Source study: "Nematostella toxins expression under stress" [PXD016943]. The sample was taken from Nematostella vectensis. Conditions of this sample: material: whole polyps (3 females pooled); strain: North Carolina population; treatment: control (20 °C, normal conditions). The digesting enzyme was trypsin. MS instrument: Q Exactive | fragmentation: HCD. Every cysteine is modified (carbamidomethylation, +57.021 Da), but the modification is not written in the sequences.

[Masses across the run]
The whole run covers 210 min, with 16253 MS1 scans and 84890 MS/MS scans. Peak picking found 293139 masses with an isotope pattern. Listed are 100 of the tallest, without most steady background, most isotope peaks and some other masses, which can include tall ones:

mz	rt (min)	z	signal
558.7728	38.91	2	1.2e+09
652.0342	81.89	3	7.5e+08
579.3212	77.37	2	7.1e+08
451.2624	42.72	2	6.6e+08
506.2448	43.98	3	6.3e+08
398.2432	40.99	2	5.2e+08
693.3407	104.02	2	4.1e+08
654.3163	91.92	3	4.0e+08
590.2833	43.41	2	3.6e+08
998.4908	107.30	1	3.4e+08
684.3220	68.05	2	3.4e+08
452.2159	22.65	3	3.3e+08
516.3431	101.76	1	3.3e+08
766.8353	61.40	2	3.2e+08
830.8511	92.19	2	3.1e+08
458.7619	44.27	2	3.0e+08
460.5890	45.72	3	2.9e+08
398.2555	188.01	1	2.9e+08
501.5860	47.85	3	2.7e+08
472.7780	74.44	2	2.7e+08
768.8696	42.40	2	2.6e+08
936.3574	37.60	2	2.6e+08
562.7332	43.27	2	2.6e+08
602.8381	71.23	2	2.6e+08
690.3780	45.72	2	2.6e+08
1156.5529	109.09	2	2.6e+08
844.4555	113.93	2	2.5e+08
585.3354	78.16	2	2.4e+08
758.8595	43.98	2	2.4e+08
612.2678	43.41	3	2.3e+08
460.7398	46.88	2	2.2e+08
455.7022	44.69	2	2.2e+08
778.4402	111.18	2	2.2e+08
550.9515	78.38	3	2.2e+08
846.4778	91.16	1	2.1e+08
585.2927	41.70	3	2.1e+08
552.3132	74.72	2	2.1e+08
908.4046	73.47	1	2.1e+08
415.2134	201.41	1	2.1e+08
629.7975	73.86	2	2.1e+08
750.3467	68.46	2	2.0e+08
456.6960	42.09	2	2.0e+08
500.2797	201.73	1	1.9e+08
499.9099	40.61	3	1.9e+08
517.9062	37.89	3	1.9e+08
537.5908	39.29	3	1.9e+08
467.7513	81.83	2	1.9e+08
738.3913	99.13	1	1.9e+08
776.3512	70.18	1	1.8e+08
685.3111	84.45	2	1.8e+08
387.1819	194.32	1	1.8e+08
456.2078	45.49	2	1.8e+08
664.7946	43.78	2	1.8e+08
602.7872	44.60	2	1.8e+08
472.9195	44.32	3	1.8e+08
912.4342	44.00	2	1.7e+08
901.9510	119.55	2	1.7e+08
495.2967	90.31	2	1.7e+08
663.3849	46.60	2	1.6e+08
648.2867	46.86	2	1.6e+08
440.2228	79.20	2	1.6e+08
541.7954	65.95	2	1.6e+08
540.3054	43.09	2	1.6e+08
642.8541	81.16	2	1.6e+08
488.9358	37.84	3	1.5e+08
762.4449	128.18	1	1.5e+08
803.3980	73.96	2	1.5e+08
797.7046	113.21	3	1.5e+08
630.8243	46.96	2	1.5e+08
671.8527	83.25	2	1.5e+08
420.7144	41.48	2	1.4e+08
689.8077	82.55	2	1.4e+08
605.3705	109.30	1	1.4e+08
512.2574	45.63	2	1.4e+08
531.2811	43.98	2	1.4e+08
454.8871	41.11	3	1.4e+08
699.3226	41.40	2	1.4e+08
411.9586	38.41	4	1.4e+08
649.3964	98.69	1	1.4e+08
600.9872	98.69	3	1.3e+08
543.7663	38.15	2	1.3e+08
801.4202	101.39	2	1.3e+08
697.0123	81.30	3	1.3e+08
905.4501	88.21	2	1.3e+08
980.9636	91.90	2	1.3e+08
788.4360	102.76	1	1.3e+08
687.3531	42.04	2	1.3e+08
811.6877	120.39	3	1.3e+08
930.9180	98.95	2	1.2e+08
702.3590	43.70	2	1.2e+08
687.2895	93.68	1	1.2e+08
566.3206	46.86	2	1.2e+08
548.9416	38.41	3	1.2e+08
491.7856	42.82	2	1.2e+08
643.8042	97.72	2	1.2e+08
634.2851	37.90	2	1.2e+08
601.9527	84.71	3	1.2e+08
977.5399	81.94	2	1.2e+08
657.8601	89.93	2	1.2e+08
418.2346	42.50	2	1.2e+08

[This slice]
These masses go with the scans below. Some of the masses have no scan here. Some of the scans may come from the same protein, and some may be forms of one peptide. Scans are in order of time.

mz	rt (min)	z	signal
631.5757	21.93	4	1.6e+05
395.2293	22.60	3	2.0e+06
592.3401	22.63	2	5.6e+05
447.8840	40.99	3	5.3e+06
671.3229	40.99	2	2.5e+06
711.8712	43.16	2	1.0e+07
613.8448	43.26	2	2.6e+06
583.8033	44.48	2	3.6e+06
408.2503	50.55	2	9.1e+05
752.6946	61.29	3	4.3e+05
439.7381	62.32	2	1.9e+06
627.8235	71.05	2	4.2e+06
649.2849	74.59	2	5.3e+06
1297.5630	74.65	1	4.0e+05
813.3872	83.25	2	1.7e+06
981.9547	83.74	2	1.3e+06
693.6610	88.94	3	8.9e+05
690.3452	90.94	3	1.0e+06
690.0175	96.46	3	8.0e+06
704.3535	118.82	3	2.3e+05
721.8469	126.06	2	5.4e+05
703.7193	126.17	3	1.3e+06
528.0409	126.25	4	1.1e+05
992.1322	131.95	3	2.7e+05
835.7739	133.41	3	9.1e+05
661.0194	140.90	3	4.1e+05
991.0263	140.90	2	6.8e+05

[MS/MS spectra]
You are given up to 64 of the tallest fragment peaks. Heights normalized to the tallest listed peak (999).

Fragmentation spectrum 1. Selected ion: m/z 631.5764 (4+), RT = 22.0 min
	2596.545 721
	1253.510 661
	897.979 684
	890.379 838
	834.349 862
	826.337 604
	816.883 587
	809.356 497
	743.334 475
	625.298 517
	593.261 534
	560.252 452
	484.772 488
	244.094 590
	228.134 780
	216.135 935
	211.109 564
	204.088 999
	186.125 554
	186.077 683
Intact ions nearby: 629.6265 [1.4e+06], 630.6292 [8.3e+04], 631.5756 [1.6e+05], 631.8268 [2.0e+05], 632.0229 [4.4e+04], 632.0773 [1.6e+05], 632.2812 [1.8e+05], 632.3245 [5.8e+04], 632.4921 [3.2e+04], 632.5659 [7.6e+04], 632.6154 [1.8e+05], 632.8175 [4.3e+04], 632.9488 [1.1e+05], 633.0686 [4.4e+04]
Peptide candidates: no reliable match

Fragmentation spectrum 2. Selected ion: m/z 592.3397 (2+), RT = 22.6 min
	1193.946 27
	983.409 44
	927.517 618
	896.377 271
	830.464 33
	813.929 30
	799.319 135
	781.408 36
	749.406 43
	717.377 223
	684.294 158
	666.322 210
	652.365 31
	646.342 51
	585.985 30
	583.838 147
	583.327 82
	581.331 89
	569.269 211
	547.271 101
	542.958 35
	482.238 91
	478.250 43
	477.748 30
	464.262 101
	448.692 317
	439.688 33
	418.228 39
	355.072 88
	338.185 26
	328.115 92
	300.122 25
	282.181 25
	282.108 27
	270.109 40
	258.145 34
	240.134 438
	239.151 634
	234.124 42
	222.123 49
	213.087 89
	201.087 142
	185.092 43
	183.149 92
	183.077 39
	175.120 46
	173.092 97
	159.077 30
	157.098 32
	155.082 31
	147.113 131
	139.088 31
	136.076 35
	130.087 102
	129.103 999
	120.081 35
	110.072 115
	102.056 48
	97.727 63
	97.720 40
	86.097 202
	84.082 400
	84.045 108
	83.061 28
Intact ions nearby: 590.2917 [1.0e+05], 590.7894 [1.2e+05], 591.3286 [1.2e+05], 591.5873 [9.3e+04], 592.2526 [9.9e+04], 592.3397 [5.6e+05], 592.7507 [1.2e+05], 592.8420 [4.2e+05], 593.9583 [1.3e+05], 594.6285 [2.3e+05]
Peptide candidates:
1. QKPIAVEAAEK	95%
Labelled peaks: 84.045 (Imm-E-H2O), 84.082 (Imm-K-NH3), 86.097 (Imm-L/I), 102.056 (Imm-E), 129.103 (y1-H2O), 130.087 (y1-NH3), 147.113 (y1), 239.151 (b2-H2O), 240.134 (b2-NH3), 258.145 (y2-H2O), 282.181 (PIA internal), 418.228 (y4), 464.262 (y9++), 547.271 (y5), 581.331 (PIAVEA internal), 583.327 (parent-H2O++), 646.342 (y6), 717.377 (y7), 830.464 (y8), 927.517 (y9)

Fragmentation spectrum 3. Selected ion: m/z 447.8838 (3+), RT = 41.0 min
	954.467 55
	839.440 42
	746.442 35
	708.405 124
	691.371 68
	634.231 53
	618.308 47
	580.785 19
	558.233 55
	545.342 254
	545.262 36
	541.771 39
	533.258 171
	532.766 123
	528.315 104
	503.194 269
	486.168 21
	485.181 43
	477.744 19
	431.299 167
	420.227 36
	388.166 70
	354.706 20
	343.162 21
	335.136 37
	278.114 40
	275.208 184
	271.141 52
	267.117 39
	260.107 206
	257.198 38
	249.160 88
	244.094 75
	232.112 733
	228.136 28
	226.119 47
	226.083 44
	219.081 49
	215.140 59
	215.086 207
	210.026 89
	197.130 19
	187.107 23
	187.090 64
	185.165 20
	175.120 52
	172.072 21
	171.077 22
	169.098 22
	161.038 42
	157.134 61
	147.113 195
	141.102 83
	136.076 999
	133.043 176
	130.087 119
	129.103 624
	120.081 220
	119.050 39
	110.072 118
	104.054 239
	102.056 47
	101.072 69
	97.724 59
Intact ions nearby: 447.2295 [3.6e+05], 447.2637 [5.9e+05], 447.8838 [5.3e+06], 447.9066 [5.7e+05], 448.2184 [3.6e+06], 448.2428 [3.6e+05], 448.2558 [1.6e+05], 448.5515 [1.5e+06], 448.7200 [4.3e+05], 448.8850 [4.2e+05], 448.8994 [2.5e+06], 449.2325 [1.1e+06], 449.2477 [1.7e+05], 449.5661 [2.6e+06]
Peptide candidates:
1. CVQDMYNGVKK	99%
Labelled peaks: 101.072 (Imm-Q), 104.054 (Imm-M), 129.103 (y1-H2O), 130.087 (y1-NH3), 133.043 (a1), 136.076 (Imm-Y), 147.113 (y1), 172.072 (NG internal), 228.136 (VQ internal), 232.112 (a2), 244.094 (QD internal), 257.198 (y2-H2O), 260.107 (b2), 271.141 (NGV internal), 275.208 (y2), 278.114 (YN internal), 335.136 (YNG internal), 343.162 (VQD internal), 354.706 (y6++), 388.166 (b3), 420.227 (y7++), 431.299 (y4), 477.744 (y8++), 485.181 (b4-H2O), 486.168 (b4-NH3), 503.194 (b4), 528.315 (y5-NH3), 532.766 (y9-H2O++), 533.258 (y9-NH3++), 541.771 (y9++), 545.342 (y5), 634.231 (b5), 708.405 (y6), 839.440 (y7), 954.467 (y8)

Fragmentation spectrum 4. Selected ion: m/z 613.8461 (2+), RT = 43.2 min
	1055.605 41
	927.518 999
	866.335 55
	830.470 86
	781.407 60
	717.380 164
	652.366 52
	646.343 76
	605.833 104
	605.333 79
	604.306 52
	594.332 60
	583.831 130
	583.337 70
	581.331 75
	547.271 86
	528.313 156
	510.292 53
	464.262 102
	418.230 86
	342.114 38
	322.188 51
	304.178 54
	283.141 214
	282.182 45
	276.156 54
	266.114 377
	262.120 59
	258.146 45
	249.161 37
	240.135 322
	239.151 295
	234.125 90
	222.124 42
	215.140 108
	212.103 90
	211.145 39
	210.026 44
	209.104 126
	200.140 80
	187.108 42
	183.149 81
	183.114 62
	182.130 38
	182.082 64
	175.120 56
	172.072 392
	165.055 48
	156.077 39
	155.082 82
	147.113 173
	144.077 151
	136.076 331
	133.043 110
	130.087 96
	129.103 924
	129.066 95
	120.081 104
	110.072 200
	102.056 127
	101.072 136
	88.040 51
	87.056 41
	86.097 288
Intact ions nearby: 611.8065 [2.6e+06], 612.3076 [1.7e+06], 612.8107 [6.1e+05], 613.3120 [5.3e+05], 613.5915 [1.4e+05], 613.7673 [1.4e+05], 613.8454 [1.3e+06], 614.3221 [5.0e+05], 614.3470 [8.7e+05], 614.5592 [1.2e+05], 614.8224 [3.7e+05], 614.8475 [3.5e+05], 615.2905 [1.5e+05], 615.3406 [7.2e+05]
Against scan 2, the neutral mass is about 43.01 Da heavier. The peaks in common include scan 2's y1, y4, y5, y6, y7, y8, y9 and y9++.
Peptide candidates:
1. [Carbamyl]-QKPIAVEAAEK	90%
Labelled peaks: 86.097 (Imm-L/I), 101.072 (Imm-Q), 102.056 (Imm-E), 129.103 (y1-H2O), 130.087 (y1-NH3), 144.077 (a1), 147.113 (y1), 172.072 (b1), 258.146 (y2-H2O), 276.156 (y2), 282.182 (PIA internal), 283.141 (b2-NH3), 418.230 (y4), 464.262 (y9++), 510.292 (PIAVE internal), 528.313 (y10++), 547.271 (y5), 581.331 (PIAVEA internal), 605.333 (parent-NH3++), 605.833 (parent-NH3++ iso1), 646.343 (y6), 717.380 (y7), 830.470 (y8), 927.518 (y9), 1055.605 (y10)

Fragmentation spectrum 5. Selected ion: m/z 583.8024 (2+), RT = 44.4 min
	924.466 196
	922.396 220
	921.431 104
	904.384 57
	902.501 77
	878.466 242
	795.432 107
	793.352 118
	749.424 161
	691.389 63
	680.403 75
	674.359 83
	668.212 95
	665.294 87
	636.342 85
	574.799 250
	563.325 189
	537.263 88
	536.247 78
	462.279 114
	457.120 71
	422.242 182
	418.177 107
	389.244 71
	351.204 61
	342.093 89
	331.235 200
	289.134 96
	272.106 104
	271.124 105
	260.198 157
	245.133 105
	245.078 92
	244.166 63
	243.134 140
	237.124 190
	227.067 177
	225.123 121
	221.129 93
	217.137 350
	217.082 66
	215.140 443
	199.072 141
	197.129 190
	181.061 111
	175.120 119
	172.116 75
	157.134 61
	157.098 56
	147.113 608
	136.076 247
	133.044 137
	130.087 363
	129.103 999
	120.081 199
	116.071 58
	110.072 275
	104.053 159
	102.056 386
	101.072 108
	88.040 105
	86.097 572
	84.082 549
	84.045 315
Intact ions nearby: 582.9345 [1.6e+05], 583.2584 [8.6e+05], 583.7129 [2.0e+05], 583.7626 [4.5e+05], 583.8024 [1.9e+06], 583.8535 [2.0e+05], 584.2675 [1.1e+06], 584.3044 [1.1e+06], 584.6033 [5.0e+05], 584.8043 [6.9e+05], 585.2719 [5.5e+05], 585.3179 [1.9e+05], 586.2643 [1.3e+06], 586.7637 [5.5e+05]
Peptide candidates:
1. CKELVDAGFK	99%
Labelled peaks: 84.045 (Imm-E-H2O), 84.082 (Imm-K-NH3), 86.097 (Imm-L/I), 88.040 (Imm-D), 102.056 (Imm-E), 120.081 (Imm-F), 129.103 (y1-H2O), 130.087 (y1-NH3), 133.044 (a1), 147.113 (y1), 271.124 (b2-H2O), 272.106 (b2-NH3), 289.134 (b2), 351.204 (y3), 418.177 (b3), 422.242 (y4), 574.799 (parent-H2O++), 636.342 (y6), 749.424 (y7), 878.466 (y8)

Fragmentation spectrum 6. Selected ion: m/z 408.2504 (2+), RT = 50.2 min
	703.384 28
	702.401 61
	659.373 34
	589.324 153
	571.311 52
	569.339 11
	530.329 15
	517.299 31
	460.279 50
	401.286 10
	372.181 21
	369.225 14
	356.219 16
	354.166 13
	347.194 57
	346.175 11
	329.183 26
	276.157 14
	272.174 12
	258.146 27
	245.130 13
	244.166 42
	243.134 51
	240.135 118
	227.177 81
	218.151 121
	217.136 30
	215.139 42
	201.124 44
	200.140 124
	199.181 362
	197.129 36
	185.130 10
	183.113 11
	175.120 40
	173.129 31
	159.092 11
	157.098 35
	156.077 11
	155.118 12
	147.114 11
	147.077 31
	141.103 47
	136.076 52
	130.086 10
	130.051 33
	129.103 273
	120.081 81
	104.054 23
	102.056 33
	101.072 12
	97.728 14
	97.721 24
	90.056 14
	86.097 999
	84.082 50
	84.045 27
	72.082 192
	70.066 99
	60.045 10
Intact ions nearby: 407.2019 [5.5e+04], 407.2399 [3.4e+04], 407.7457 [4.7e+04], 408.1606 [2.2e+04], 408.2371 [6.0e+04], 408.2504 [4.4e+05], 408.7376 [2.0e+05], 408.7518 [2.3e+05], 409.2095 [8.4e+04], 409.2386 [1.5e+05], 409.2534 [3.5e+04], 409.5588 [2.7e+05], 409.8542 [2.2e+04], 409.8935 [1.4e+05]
Peptide candidates:
1. LLEIEKA	95%
Labelled peaks: 84.045 (Imm-E-H2O), 84.082 (Imm-K-NH3), 86.097 (Imm-L/I), 90.056 (y1), 102.056 (Imm-E), 199.181 (a2), 200.140 (y2-H2O), 201.124 (y2-NH3), 215.139 (LE-CO internal), 218.151 (y2), 227.177 (b2), 240.135 (EK-H2O internal), 243.134 (LE internal), 258.146 (EK internal), 329.183 (y3-H2O), 347.194 (y3), 354.166 (EIE-H2O internal), 356.219 (b3), 372.181 (EIE internal), 460.279 (y4), 571.311 (y5-H2O), 589.324 (y5), 702.401 (y6)

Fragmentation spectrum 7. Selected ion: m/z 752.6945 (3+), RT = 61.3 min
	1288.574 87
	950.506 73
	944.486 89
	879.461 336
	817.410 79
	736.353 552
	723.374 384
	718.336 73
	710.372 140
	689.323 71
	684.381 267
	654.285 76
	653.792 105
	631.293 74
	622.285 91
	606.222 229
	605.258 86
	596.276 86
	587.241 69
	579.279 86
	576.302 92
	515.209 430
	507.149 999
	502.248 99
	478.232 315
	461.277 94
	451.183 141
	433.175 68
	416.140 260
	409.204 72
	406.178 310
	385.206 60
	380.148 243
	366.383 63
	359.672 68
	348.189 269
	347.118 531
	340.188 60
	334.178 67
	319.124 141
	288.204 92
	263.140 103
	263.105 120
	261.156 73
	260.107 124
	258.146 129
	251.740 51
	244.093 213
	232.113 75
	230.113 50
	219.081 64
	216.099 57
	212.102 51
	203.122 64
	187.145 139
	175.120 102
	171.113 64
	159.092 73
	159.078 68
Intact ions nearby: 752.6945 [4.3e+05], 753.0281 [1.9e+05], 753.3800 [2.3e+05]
Peptide candidates:
1. GIHGEHSVSTGEDAGVFDISNK	99%
Labelled peaks: 171.113 (b2), 244.093 (DAG internal), 261.156 (y2), 348.189 (y3), 359.672 (b7++), 409.204 (b8++), 461.277 (y4), 576.302 (y5), 596.276 (b12++), 631.293 (b6), 653.792 (b13++), 689.323 (b14++), 718.336 (b7), 723.374 (y6), 817.410 (b8), 879.461 (y8), 950.506 (y9), 1288.574 (b13-H2O)

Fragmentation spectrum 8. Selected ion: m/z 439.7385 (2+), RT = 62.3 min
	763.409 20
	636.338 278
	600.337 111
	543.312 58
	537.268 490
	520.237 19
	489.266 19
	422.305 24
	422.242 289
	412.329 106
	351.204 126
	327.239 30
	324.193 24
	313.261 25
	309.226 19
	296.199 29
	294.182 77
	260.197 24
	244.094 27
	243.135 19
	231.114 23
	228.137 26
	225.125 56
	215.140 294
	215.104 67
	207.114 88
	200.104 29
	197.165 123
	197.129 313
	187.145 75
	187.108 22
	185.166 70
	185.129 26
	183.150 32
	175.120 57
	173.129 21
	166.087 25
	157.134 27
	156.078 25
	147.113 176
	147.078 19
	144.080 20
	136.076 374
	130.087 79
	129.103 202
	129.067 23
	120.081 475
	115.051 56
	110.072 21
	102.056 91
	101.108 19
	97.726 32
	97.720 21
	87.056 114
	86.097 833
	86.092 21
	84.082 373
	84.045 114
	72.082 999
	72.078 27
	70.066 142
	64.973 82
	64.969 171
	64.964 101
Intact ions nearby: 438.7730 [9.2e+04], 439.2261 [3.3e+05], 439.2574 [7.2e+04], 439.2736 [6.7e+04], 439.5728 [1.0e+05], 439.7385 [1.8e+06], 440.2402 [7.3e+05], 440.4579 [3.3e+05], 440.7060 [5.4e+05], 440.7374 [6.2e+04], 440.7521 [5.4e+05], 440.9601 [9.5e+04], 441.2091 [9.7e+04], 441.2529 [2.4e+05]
Compared with scan 5, this peptide measures about 288.13 Da lighter. Shared peaks include that scan's y1, y3, y4 and y6.
Peptide candidates:
1. ELVDAGFK	99%
Labelled peaks: 72.082 (Imm-V), 84.045 (Imm-E-H2O), 84.082 (Imm-K-NH3), 86.097 (Imm-L/I), 101.108 (Imm-K), 102.056 (a1), 120.081 (Imm-F), 129.067 (AG internal), 129.103 (y1-H2O), 130.087 (y1-NH3), 147.113 (y1), 187.108 (VD-CO internal), 215.104 (VD internal), 215.140 (a2), 225.125 (b2-H2O), 243.135 (b2), 244.094 (DAG internal), 294.182 (y2), 324.193 (b3-H2O), 351.204 (y3), 422.242 (y4), 520.237 (y5-NH3), 537.268 (y5), 636.338 (y6)

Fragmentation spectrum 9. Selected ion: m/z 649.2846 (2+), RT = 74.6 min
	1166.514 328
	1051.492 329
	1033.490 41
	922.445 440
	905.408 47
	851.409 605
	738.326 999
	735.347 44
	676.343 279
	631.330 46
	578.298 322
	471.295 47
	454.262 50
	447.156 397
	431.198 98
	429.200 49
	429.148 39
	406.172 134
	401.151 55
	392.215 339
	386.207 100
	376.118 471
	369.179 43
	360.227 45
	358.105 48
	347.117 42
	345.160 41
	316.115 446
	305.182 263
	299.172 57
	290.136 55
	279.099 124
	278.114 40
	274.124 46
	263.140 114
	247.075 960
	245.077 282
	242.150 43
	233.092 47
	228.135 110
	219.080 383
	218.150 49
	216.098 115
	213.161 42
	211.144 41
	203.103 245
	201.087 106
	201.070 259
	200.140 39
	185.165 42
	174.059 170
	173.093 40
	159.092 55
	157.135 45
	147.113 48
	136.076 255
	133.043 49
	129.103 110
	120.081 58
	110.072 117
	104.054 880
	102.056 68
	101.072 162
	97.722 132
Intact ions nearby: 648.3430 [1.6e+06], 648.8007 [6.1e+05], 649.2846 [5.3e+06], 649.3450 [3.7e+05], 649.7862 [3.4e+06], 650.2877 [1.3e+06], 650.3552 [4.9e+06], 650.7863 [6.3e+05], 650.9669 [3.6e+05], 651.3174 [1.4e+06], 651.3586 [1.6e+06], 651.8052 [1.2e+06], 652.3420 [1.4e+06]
Peptide candidates:
1. MDEAICWSSAK	99%
Labelled peaks: 102.056 (Imm-E), 104.054 (Imm-M), 129.103 (y1-H2O), 133.043 (Imm-C(cam)), 147.113 (y1), 159.092 (Imm-W), 173.093 (EA-CO internal), 200.140 (y2-H2O), 201.087 (EA internal), 218.150 (y2), 219.080 (a2), 245.077 (DE internal), 247.075 (b2), 274.124 (IC internal), 305.182 (y3), 316.115 (DEA internal), 345.160 (AIC internal), 347.117 (CW internal), 358.105 (b3-H2O), 376.118 (b3), 392.215 (y4), 429.148 (b4-H2O), 429.200 (DEAI internal), 447.156 (b4), 578.298 (y5), 738.326 (y6), 851.409 (y7), 922.445 (y8), 1051.492 (y9), 1166.514 (y10)

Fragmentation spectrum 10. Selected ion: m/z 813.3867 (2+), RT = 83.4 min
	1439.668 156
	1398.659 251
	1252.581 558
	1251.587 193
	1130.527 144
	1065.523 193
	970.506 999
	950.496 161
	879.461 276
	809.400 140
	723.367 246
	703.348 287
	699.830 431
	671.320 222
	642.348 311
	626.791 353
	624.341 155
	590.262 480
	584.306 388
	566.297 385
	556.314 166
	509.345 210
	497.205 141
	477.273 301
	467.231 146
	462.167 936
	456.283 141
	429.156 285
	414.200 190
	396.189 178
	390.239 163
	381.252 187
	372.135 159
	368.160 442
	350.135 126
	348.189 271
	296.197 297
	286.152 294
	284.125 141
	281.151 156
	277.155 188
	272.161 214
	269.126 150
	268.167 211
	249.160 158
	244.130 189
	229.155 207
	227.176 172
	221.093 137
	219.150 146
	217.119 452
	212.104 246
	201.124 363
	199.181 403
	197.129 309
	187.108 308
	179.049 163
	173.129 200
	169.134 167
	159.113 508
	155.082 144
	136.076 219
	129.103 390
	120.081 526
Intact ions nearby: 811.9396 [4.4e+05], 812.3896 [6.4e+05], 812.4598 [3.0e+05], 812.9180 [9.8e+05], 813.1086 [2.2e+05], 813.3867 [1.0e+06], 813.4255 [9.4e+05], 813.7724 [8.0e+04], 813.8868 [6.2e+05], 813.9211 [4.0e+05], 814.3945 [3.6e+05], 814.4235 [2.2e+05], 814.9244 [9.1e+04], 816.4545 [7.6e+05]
Against scan 7, the neutral mass is about 630.30 Da lighter. Recurring here: scan 7's y3, y6, y8 and y9. Moved by the same mass: that scan's b8 to 187.108 (b2 here).
Peptide candidates:
1. SVSTGEDAGVFDISNK	90%
Labelled peaks: 120.081 (Imm-F), 129.103 (y1-H2O), 159.113 (a2), 187.108 (b2), 244.130 (y2-NH3), 348.189 (y3), 414.200 (b5-H2O), 723.367 (y6), 879.461 (y8), 950.496 (y9), 1065.523 (y10), 1251.587 (y12), 1439.668 (y14)

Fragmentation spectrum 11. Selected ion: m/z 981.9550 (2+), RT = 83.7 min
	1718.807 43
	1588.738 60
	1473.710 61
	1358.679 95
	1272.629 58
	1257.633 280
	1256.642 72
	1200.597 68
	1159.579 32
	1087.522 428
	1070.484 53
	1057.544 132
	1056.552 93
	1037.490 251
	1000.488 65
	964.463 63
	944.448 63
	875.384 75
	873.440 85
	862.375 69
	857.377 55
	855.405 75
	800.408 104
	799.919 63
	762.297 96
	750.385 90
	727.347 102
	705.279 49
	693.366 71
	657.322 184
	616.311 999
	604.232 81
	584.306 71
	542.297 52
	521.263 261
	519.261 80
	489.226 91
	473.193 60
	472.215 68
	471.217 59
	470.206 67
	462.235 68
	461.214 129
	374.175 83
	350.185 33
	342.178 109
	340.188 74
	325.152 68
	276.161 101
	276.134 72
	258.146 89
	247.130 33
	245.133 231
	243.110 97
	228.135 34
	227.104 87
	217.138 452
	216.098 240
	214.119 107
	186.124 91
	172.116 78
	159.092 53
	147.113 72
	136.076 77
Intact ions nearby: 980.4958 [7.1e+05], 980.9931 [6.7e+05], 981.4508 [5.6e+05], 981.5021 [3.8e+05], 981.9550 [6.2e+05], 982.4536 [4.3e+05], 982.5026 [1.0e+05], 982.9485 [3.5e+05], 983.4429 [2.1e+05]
Peptide candidates:
1. MLEDDTGISQQQPGWEK picked at isotope +1	99%
Labelled peaks: 147.113 (y1), 159.092 (Imm-W), 216.098 (SQ internal), 217.138 (a2), 245.133 (b2), 258.146 (y2-H2O), 374.175 (b3), 462.235 (y3), 470.206 (PGWE internal), 472.215 (SQQQ internal), 473.193 (LEDD internal), 519.261 (y4), 604.232 (b5), 616.311 (y5), 705.279 (b6), 727.347 (y6-NH3), 762.297 (b7), 855.405 (y7-NH3), 857.377 (b8-H2O), 875.384 (b8), 1000.488 (y8), 1070.484 (y9-NH3), 1087.522 (y9), 1200.597 (y10), 1257.633 (y11), 1358.679 (y12), 1473.710 (y13), 1588.738 (y14)

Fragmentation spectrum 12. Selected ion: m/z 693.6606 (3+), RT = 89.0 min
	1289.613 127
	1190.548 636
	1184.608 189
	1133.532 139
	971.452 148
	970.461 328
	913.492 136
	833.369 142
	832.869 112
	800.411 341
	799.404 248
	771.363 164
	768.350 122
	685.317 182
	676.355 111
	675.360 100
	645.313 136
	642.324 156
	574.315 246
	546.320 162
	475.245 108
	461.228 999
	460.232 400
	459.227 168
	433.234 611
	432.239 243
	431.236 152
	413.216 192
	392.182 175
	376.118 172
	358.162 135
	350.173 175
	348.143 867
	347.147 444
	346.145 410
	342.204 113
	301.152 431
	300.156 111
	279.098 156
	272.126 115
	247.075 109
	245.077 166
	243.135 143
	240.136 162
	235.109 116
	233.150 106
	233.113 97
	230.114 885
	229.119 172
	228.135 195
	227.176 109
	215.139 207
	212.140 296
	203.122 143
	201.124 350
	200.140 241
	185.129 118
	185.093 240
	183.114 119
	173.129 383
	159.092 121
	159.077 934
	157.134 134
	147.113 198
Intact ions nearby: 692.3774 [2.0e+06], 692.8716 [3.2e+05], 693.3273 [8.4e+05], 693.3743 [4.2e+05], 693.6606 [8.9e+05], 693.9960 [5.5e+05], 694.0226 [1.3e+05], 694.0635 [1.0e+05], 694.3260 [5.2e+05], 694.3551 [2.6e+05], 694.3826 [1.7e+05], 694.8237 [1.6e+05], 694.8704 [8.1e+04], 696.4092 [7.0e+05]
Peptide candidates:
1. SAAAIEDMVGYAQETQHEK picked at isotope +1	99%
Labelled peaks: 147.113 (y1), 159.077 (b2), 230.114 (b3), 301.152 (b4), 346.145 (DMV internal), 358.162 (IED internal), 376.118 (EDM internal), 413.216 (y3), 642.324 (y5), 645.313 (y11++), 768.350 (y13++), 771.363 (y6), 832.869 (y14++), 833.369 (y14++ iso1), 970.461 (y8), 1133.532 (y9), 1190.548 (y10), 1289.613 (y11)

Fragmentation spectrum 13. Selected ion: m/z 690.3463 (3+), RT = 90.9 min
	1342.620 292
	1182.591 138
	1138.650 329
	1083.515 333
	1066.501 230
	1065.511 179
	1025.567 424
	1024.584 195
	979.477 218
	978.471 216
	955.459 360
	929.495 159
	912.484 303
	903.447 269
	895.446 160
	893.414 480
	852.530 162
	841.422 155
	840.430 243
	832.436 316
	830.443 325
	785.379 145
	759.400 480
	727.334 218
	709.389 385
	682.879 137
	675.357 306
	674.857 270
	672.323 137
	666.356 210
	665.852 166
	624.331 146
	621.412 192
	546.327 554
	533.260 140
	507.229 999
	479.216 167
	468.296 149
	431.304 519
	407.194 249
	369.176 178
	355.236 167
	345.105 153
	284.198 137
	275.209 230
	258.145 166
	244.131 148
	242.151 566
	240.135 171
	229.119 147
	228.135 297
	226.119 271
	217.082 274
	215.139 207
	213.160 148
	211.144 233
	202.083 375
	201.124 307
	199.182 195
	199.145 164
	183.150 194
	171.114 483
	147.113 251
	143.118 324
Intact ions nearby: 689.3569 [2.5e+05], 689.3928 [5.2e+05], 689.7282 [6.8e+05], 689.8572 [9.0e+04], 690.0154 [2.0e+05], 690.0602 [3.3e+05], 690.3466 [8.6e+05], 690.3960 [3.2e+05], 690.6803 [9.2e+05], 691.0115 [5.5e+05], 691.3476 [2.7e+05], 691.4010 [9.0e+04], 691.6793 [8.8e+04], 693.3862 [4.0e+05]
Compared with scan 3, the neutral mass is about 727.39 Da heavier. Recurring here: scan 3's y1, y2 and y4.
Peptide candidates:
1. LGLSEVQCVQDMYN[Deamidated]GVKK	99%
Labelled peaks: 143.118 (a2), 147.113 (y1), 171.114 (b2), 240.135 (GLS-H2O internal), 258.145 (GLS internal), 275.209 (y2), 284.198 (b3), 431.304 (y4), 533.260 (y9-H2O++), 546.327 (y5), 709.389 (y6), 727.334 (y12-NH3++), 785.379 (y13++), 840.430 (y7), 893.414 (y15++), 955.459 (y8), 978.471 (y17++), 1065.511 (y9-H2O), 1066.501 (y9-NH3), 1083.515 (y9), 1182.591 (y10), 1342.620 (y11)

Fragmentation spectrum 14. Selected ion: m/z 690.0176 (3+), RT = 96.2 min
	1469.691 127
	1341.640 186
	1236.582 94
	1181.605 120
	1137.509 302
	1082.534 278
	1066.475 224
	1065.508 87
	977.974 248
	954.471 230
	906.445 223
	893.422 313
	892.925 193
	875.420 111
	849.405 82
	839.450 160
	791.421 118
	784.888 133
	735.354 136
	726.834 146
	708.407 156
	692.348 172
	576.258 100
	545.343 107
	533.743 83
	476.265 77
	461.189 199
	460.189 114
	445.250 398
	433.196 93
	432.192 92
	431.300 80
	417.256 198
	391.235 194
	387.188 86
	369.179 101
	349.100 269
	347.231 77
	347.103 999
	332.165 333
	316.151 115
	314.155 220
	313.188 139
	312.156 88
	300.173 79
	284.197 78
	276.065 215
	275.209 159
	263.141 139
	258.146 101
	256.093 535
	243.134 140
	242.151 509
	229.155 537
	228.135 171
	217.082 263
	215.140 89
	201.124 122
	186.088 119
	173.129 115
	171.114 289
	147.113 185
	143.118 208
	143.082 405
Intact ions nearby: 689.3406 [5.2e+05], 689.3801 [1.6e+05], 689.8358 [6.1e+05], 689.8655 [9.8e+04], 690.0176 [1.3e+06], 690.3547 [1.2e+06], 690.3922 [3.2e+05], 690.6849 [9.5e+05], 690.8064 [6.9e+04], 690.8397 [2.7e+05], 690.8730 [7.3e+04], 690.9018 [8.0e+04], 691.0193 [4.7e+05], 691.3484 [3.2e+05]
Relative to scan 13, the neutral mass is about 0.99 Da lighter. Recurring here: that scan's b2, b3, y1, y2 and y4. Moved by the same mass: scan 13's y5 to 545.343, y6 to 708.407, y7 to 839.450, y8 to 954.471, y9 to 1082.534.
Peptide candidates:
1. LGLSEVQCVQDMYNGVKK	99%
Labelled peaks: 143.118 (a2), 147.113 (y1), 171.114 (b2), 258.146 (GLS internal), 275.209 (y2), 284.197 (b3), 316.151 (SEV internal), 387.188 (GLSE internal), 431.300 (y4), 545.343 (y5), 708.407 (y6), 726.834 (y12-NH3++), 735.354 (y12++), 784.888 (y13++), 839.450 (y7), 849.405 (y14++), 892.925 (y15++), 893.422 (y15++ iso1), 954.471 (y8), 977.974 (y17++), 1065.508 (y9-NH3), 1082.534 (y9), 1181.605 (y10), 1341.640 (y11), 1469.691 (y12)

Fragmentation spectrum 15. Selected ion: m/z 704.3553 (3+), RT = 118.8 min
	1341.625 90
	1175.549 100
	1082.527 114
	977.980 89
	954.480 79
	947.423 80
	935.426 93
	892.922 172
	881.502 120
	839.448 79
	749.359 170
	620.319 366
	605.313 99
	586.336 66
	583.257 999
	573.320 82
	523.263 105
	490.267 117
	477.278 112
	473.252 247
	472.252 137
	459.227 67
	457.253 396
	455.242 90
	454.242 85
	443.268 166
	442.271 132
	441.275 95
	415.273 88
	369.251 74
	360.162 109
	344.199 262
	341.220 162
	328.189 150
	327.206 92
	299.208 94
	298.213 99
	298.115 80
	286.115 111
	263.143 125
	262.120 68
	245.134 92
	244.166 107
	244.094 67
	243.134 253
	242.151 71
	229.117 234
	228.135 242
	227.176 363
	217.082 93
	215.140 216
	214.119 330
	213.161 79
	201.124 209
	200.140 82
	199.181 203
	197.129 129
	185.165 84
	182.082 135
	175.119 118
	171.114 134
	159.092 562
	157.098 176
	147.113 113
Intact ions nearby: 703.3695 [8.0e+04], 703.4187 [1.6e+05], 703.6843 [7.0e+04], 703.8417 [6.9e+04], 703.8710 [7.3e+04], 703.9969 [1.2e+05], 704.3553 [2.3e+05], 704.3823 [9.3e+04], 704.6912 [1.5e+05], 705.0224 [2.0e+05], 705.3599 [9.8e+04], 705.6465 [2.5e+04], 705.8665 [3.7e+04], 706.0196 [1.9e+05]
Peptide candidates:
1. [Carbamyl]-LGLSEVQCVQDMYNGVKK	40%
Labelled peaks: 147.113 (y1), 157.098 (b1), 214.119 (b2), 299.208 (a3), 327.206 (b3), 839.448 (y7), 892.922 (y15++), 954.480 (y8), 977.980 (y17++), 1082.527 (y9), 1341.625 (y11)

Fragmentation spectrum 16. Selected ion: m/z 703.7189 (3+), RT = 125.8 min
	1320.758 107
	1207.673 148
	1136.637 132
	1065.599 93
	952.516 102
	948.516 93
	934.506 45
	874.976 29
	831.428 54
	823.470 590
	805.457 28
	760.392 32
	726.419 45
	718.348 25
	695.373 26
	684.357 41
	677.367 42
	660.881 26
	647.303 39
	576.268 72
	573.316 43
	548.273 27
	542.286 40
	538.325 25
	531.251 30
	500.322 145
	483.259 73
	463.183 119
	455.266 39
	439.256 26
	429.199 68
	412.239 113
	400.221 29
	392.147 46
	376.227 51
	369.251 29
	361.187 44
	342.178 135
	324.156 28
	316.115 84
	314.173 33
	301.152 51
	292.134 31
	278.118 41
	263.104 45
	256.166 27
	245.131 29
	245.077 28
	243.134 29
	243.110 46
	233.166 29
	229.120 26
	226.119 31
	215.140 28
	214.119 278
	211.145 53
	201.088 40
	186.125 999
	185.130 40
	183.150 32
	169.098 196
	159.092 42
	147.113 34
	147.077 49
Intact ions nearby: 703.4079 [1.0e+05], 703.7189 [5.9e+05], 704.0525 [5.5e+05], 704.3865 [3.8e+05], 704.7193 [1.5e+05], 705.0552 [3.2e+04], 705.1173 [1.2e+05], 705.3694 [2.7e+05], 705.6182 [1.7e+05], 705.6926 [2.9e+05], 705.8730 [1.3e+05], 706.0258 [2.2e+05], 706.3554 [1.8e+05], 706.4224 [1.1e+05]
Peptide candidates:
1. NVFDEAILAALEPPEPQKK	99%
Labelled peaks: 147.113 (y1), 185.130 (AI internal), 186.125 (a2), 201.088 (EA internal), 214.119 (b2), 215.140 (LE-CO internal), 226.119 (PQ internal), 243.134 (LE internal), 245.077 (DE internal), 256.166 (LAA internal), 263.104 (FD internal), 314.173 (EAI internal), 316.115 (DEA internal), 324.156 (EPP internal), 361.187 (b3), 369.251 (AILA internal), 392.147 (FDE internal), 412.239 (y7++), 429.199 (DEAI internal), 463.183 (FDEA internal), 483.259 (EPQK internal), 500.322 (y4), 660.881 (y12++), 677.367 (PPEPQK internal), 726.419 (y6), 805.457 (y7-H2O), 823.470 (y7), 874.976 (y16++), 934.506 (y8-H2O), 948.516 (y17++), 952.516 (y8), 1065.599 (y9), 1136.637 (y10), 1207.673 (y11), 1320.758 (y12)

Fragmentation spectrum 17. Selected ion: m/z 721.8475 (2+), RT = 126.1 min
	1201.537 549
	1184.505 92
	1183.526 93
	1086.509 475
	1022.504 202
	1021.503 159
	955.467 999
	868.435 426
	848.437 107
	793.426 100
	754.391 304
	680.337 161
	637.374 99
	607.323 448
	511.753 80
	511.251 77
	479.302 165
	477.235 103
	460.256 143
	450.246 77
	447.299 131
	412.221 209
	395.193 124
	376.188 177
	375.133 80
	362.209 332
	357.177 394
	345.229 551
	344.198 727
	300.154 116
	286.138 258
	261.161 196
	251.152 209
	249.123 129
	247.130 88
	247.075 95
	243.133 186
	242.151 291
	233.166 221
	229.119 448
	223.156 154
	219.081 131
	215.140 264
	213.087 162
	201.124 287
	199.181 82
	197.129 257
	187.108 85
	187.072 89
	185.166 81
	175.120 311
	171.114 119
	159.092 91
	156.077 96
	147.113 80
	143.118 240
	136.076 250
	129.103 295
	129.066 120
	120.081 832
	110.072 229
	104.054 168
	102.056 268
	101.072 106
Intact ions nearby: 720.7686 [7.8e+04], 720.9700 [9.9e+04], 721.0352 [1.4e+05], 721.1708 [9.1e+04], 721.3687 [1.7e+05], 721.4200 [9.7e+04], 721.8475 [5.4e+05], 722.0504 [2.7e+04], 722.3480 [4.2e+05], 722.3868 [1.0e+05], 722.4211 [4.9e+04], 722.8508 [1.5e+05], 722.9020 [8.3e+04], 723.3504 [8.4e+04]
Peptide candidates:
1. AGLDMSNFFDGIR	99%
Labelled peaks: 101.072 (a2), 104.054 (Imm-M), 120.081 (Imm-F), 129.066 (b2), 143.118 (GL-CO internal), 171.114 (GL internal), 175.120 (y1), 201.124 (LD-CO internal), 219.081 (MS internal), 229.119 (LD internal), 242.151 (b3), 247.075 (DM internal), 345.229 (y3), 357.177 (b4), 460.256 (y4), 607.323 (y5), 754.391 (y6), 868.435 (y7), 955.467 (y8), 1086.509 (y9), 1183.526 (y10-H2O), 1184.505 (y10-NH3), 1201.537 (y10)

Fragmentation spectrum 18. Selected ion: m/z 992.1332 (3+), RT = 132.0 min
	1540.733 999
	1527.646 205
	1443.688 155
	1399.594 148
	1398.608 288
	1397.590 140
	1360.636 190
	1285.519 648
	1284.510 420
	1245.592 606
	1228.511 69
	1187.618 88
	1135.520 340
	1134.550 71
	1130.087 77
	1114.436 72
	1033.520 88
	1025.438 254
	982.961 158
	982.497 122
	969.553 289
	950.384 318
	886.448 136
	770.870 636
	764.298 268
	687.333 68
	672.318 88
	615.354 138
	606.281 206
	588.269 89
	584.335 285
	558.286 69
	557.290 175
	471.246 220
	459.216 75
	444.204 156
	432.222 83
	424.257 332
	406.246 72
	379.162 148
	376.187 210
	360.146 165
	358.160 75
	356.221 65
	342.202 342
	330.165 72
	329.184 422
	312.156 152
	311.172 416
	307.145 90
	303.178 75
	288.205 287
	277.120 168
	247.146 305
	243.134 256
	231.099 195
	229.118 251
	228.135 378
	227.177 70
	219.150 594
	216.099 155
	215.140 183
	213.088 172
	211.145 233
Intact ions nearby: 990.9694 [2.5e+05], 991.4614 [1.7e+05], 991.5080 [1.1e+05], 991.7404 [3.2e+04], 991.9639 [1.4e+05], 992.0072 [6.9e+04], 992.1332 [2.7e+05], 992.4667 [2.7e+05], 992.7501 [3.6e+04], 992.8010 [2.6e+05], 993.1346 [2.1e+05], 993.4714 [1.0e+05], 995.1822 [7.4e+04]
Peptide candidates:
1. VFETEVPLMFNGSYDPDFTIDLHCK	99%
Labelled peaks: 219.150 (a2), 247.146 (b2), 307.145 (y2), 342.202 (IDL internal), 376.187 (b3), 444.204 (y3), 557.290 (y4), 588.269 (b5-H2O), 606.281 (b5), 672.318 (y5), 687.333 (b6-H2O), 886.448 (y7), 1033.520 (y8), 1135.520 (y19++), 1245.592 (y10), 1360.636 (y11)

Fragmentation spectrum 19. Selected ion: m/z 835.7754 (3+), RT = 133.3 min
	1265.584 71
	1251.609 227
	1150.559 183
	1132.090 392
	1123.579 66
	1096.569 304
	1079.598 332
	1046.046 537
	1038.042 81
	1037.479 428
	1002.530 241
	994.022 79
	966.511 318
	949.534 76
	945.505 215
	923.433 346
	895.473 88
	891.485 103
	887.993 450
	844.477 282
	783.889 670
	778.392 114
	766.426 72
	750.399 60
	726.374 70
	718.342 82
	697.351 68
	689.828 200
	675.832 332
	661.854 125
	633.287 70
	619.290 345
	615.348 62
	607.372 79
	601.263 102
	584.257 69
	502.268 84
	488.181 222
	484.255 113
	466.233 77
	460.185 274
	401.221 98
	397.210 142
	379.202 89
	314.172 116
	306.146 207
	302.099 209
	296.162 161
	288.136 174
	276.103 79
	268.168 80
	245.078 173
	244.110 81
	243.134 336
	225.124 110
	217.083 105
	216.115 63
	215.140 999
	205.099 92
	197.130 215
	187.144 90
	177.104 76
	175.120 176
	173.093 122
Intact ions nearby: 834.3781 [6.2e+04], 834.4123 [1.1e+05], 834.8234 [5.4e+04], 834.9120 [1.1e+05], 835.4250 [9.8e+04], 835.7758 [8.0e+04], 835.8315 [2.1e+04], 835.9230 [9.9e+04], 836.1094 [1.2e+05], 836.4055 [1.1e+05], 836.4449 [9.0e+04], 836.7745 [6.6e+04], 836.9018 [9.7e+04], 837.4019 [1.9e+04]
Peptide candidates:
1. EIATSNDSPLELLGLTEDIYRR	90%
Labelled peaks: 175.120 (y1), 215.140 (a2), 225.124 (b2-H2O), 243.134 (b2), 296.162 (b3-H2O), 314.172 (b3), 397.210 (b4-H2O), 607.372 (y4), 844.477 (y14++), 887.993 (y15++), 945.505 (y16++), 994.022 (y17-NH3++), 1002.530 (y17++), 1046.046 (y18++), 1096.569 (y19++), 1123.579 (y20-NH3++), 1132.090 (y20++)

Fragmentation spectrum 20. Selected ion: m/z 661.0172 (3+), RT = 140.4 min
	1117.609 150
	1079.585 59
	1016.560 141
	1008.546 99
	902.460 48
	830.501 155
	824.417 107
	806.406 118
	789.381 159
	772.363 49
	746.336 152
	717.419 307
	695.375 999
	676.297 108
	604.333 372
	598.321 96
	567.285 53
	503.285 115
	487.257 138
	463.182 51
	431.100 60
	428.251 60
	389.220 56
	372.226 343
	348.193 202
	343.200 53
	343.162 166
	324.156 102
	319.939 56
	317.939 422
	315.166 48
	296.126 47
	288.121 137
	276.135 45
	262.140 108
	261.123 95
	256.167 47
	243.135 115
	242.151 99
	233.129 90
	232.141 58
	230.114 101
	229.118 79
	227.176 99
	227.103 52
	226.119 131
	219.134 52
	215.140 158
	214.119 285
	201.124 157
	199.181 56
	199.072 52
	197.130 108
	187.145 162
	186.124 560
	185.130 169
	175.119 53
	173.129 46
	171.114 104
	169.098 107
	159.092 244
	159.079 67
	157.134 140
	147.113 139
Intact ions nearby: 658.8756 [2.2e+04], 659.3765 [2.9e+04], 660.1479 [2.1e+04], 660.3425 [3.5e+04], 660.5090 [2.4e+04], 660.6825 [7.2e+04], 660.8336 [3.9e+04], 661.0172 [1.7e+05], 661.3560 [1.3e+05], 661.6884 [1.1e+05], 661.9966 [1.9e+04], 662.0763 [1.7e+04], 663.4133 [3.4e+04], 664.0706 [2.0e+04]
Against scan 16, the neutral mass is about 128.11 Da lighter. The peaks in common include scan 16's b2 and y1. Moved by the same mass, divided by the ion's charge: that scan's y4 to 372.226 (y3 here), y6 to 598.321 (y5 here), y7 to 695.375 (y6 here), y7++ to 348.193 (y6++ here), y8 to 824.417 (y7 here).
Peptide candidates:
1. NVFDEAILAALEPPEPQK	99%
Labelled peaks: 147.113 (y1), 186.124 (a2), 214.119 (b2), 256.167 (LAA internal), 324.156 (EPP internal), 348.193 (y6++), 372.226 (y3), 463.182 (FDEA internal), 598.321 (y5), 676.297 (b6), 695.375 (y6), 789.381 (b7), 806.406 (y7-H2O), 824.417 (y7), 902.460 (b8), 1008.546 (y9), 1079.585 (y10)

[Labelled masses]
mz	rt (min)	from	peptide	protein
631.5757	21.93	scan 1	no label	-
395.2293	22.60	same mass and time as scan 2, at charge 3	QKPIAVEAAEK	Uncharacterized protein (A7SFJ1)
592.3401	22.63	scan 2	QKPIAVEAAEK	Uncharacterized protein (A7SFJ1)
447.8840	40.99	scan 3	CVQDMYNGVKK	Two-domain arginine kinase (I0FXI7)
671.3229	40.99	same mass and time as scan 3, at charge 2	CVQDMYNGVKK	Two-domain arginine kinase (I0FXI7)
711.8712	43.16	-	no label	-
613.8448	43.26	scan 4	[Carbamyl]-QKPIAVEAAEK	Uncharacterized protein (A7SFJ1)
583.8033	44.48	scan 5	CKELVDAGFK	Saccharopine dehydrogenase [NAD(+), L-lysine-forming] (A7S2W5)
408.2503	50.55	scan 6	LLEIEKA	Two-domain arginine kinase (I0FXI7)
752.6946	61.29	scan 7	GIHGEHSVSTGEDAGVFDISNK	Two-domain arginine kinase (I0FXI7)
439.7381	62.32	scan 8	ELVDAGFK	Saccharopine dehydrogenase [NAD(+), L-lysine-forming] (A7S2W5)
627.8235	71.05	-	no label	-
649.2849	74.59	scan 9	MDEAICWSSAK	Saccharopine dehydrogenase [NAD(+), L-lysine-forming] (A7S2W5)
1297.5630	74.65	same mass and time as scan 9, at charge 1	MDEAICWSSAK	Saccharopine dehydrogenase [NAD(+), L-lysine-forming] (A7S2W5)
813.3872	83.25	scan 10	SVSTGEDAGVFDISNK	Two-domain arginine kinase (I0FXI7)
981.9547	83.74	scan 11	MLEDDTGISQQQPGWEK picked at isotope +1	3-hydroxyisobutyrate dehydrogenase (A7RG59)
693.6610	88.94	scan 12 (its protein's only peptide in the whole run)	SAAAIEDMVGYAQETQHEK picked at isotope +1	26S proteasome non-ATPase regulatory subunit 1 (A7SUA4) (rests on one peptide)
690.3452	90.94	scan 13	LGLSEVQCVQDMYN[Deamidated]GVKK	Two-domain arginine kinase (I0FXI7)
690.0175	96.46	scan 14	LGLSEVQCVQDMYNGVKK	Two-domain arginine kinase (I0FXI7)
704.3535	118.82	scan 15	[Carbamyl]-LGLSEVQCVQDMYNGVKK (only a guess)	Two-domain arginine kinase (I0FXI7), if the peptide is right
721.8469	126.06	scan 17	AGLDMSNFFDGIR	3-hydroxyisobutyrate dehydrogenase (A7RG59)
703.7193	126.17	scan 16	NVFDEAILAALEPPEPQKK	Uncharacterized protein (A7SFJ1)
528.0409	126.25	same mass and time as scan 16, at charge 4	NVFDEAILAALEPPEPQKK	Uncharacterized protein (A7SFJ1)
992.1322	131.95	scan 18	VFETEVPLMFNGSYDPDFTIDLHCK	3-hydroxyisobutyrate dehydrogenase (A7RG59)
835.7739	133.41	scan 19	EIATSNDSPLELLGLTEDIYRR	3-hydroxyisobutyrate dehydrogenase (A7RG59)
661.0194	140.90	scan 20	NVFDEAILAALEPPEPQK	Uncharacterized protein (A7SFJ1)
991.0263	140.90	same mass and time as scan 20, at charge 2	NVFDEAILAALEPPEPQK	Uncharacterized protein (A7SFJ1)

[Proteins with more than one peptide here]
- Scans 2, 4, 16 and 20: 3 peptides of Uncharacterized protein (NEMVEDRAFT_v1g189251, A7SFJ1). These scans cover residues 134-144 and 167-185 of its 191 residues.
- Scans 3, 6, 7, 10, 13 and 14: 5 peptides of Two-domain arginine kinase (I0FXI7). These scans cover residues 665-686 and 689-713 of its 714 residues. Scan 15 may belong here too.
- Scans 5, 8 and 9: 3 peptides of Saccharopine dehydrogenase [NAD(+), L-lysine-forming] (NEMVEDRAFT_v1g165768, A7S2W5). These scans cover residues 25-34 and 351-361 of its 374 residues.
- Scans 11, 17, 18 and 19: 4 peptides of 3-hydroxyisobutyrate dehydrogenase (NEMVEDRAFT_v1g238019, A7RG59). These scans cover residues 214-226, 234-258, 265-286 and 303-319 of its 341 residues.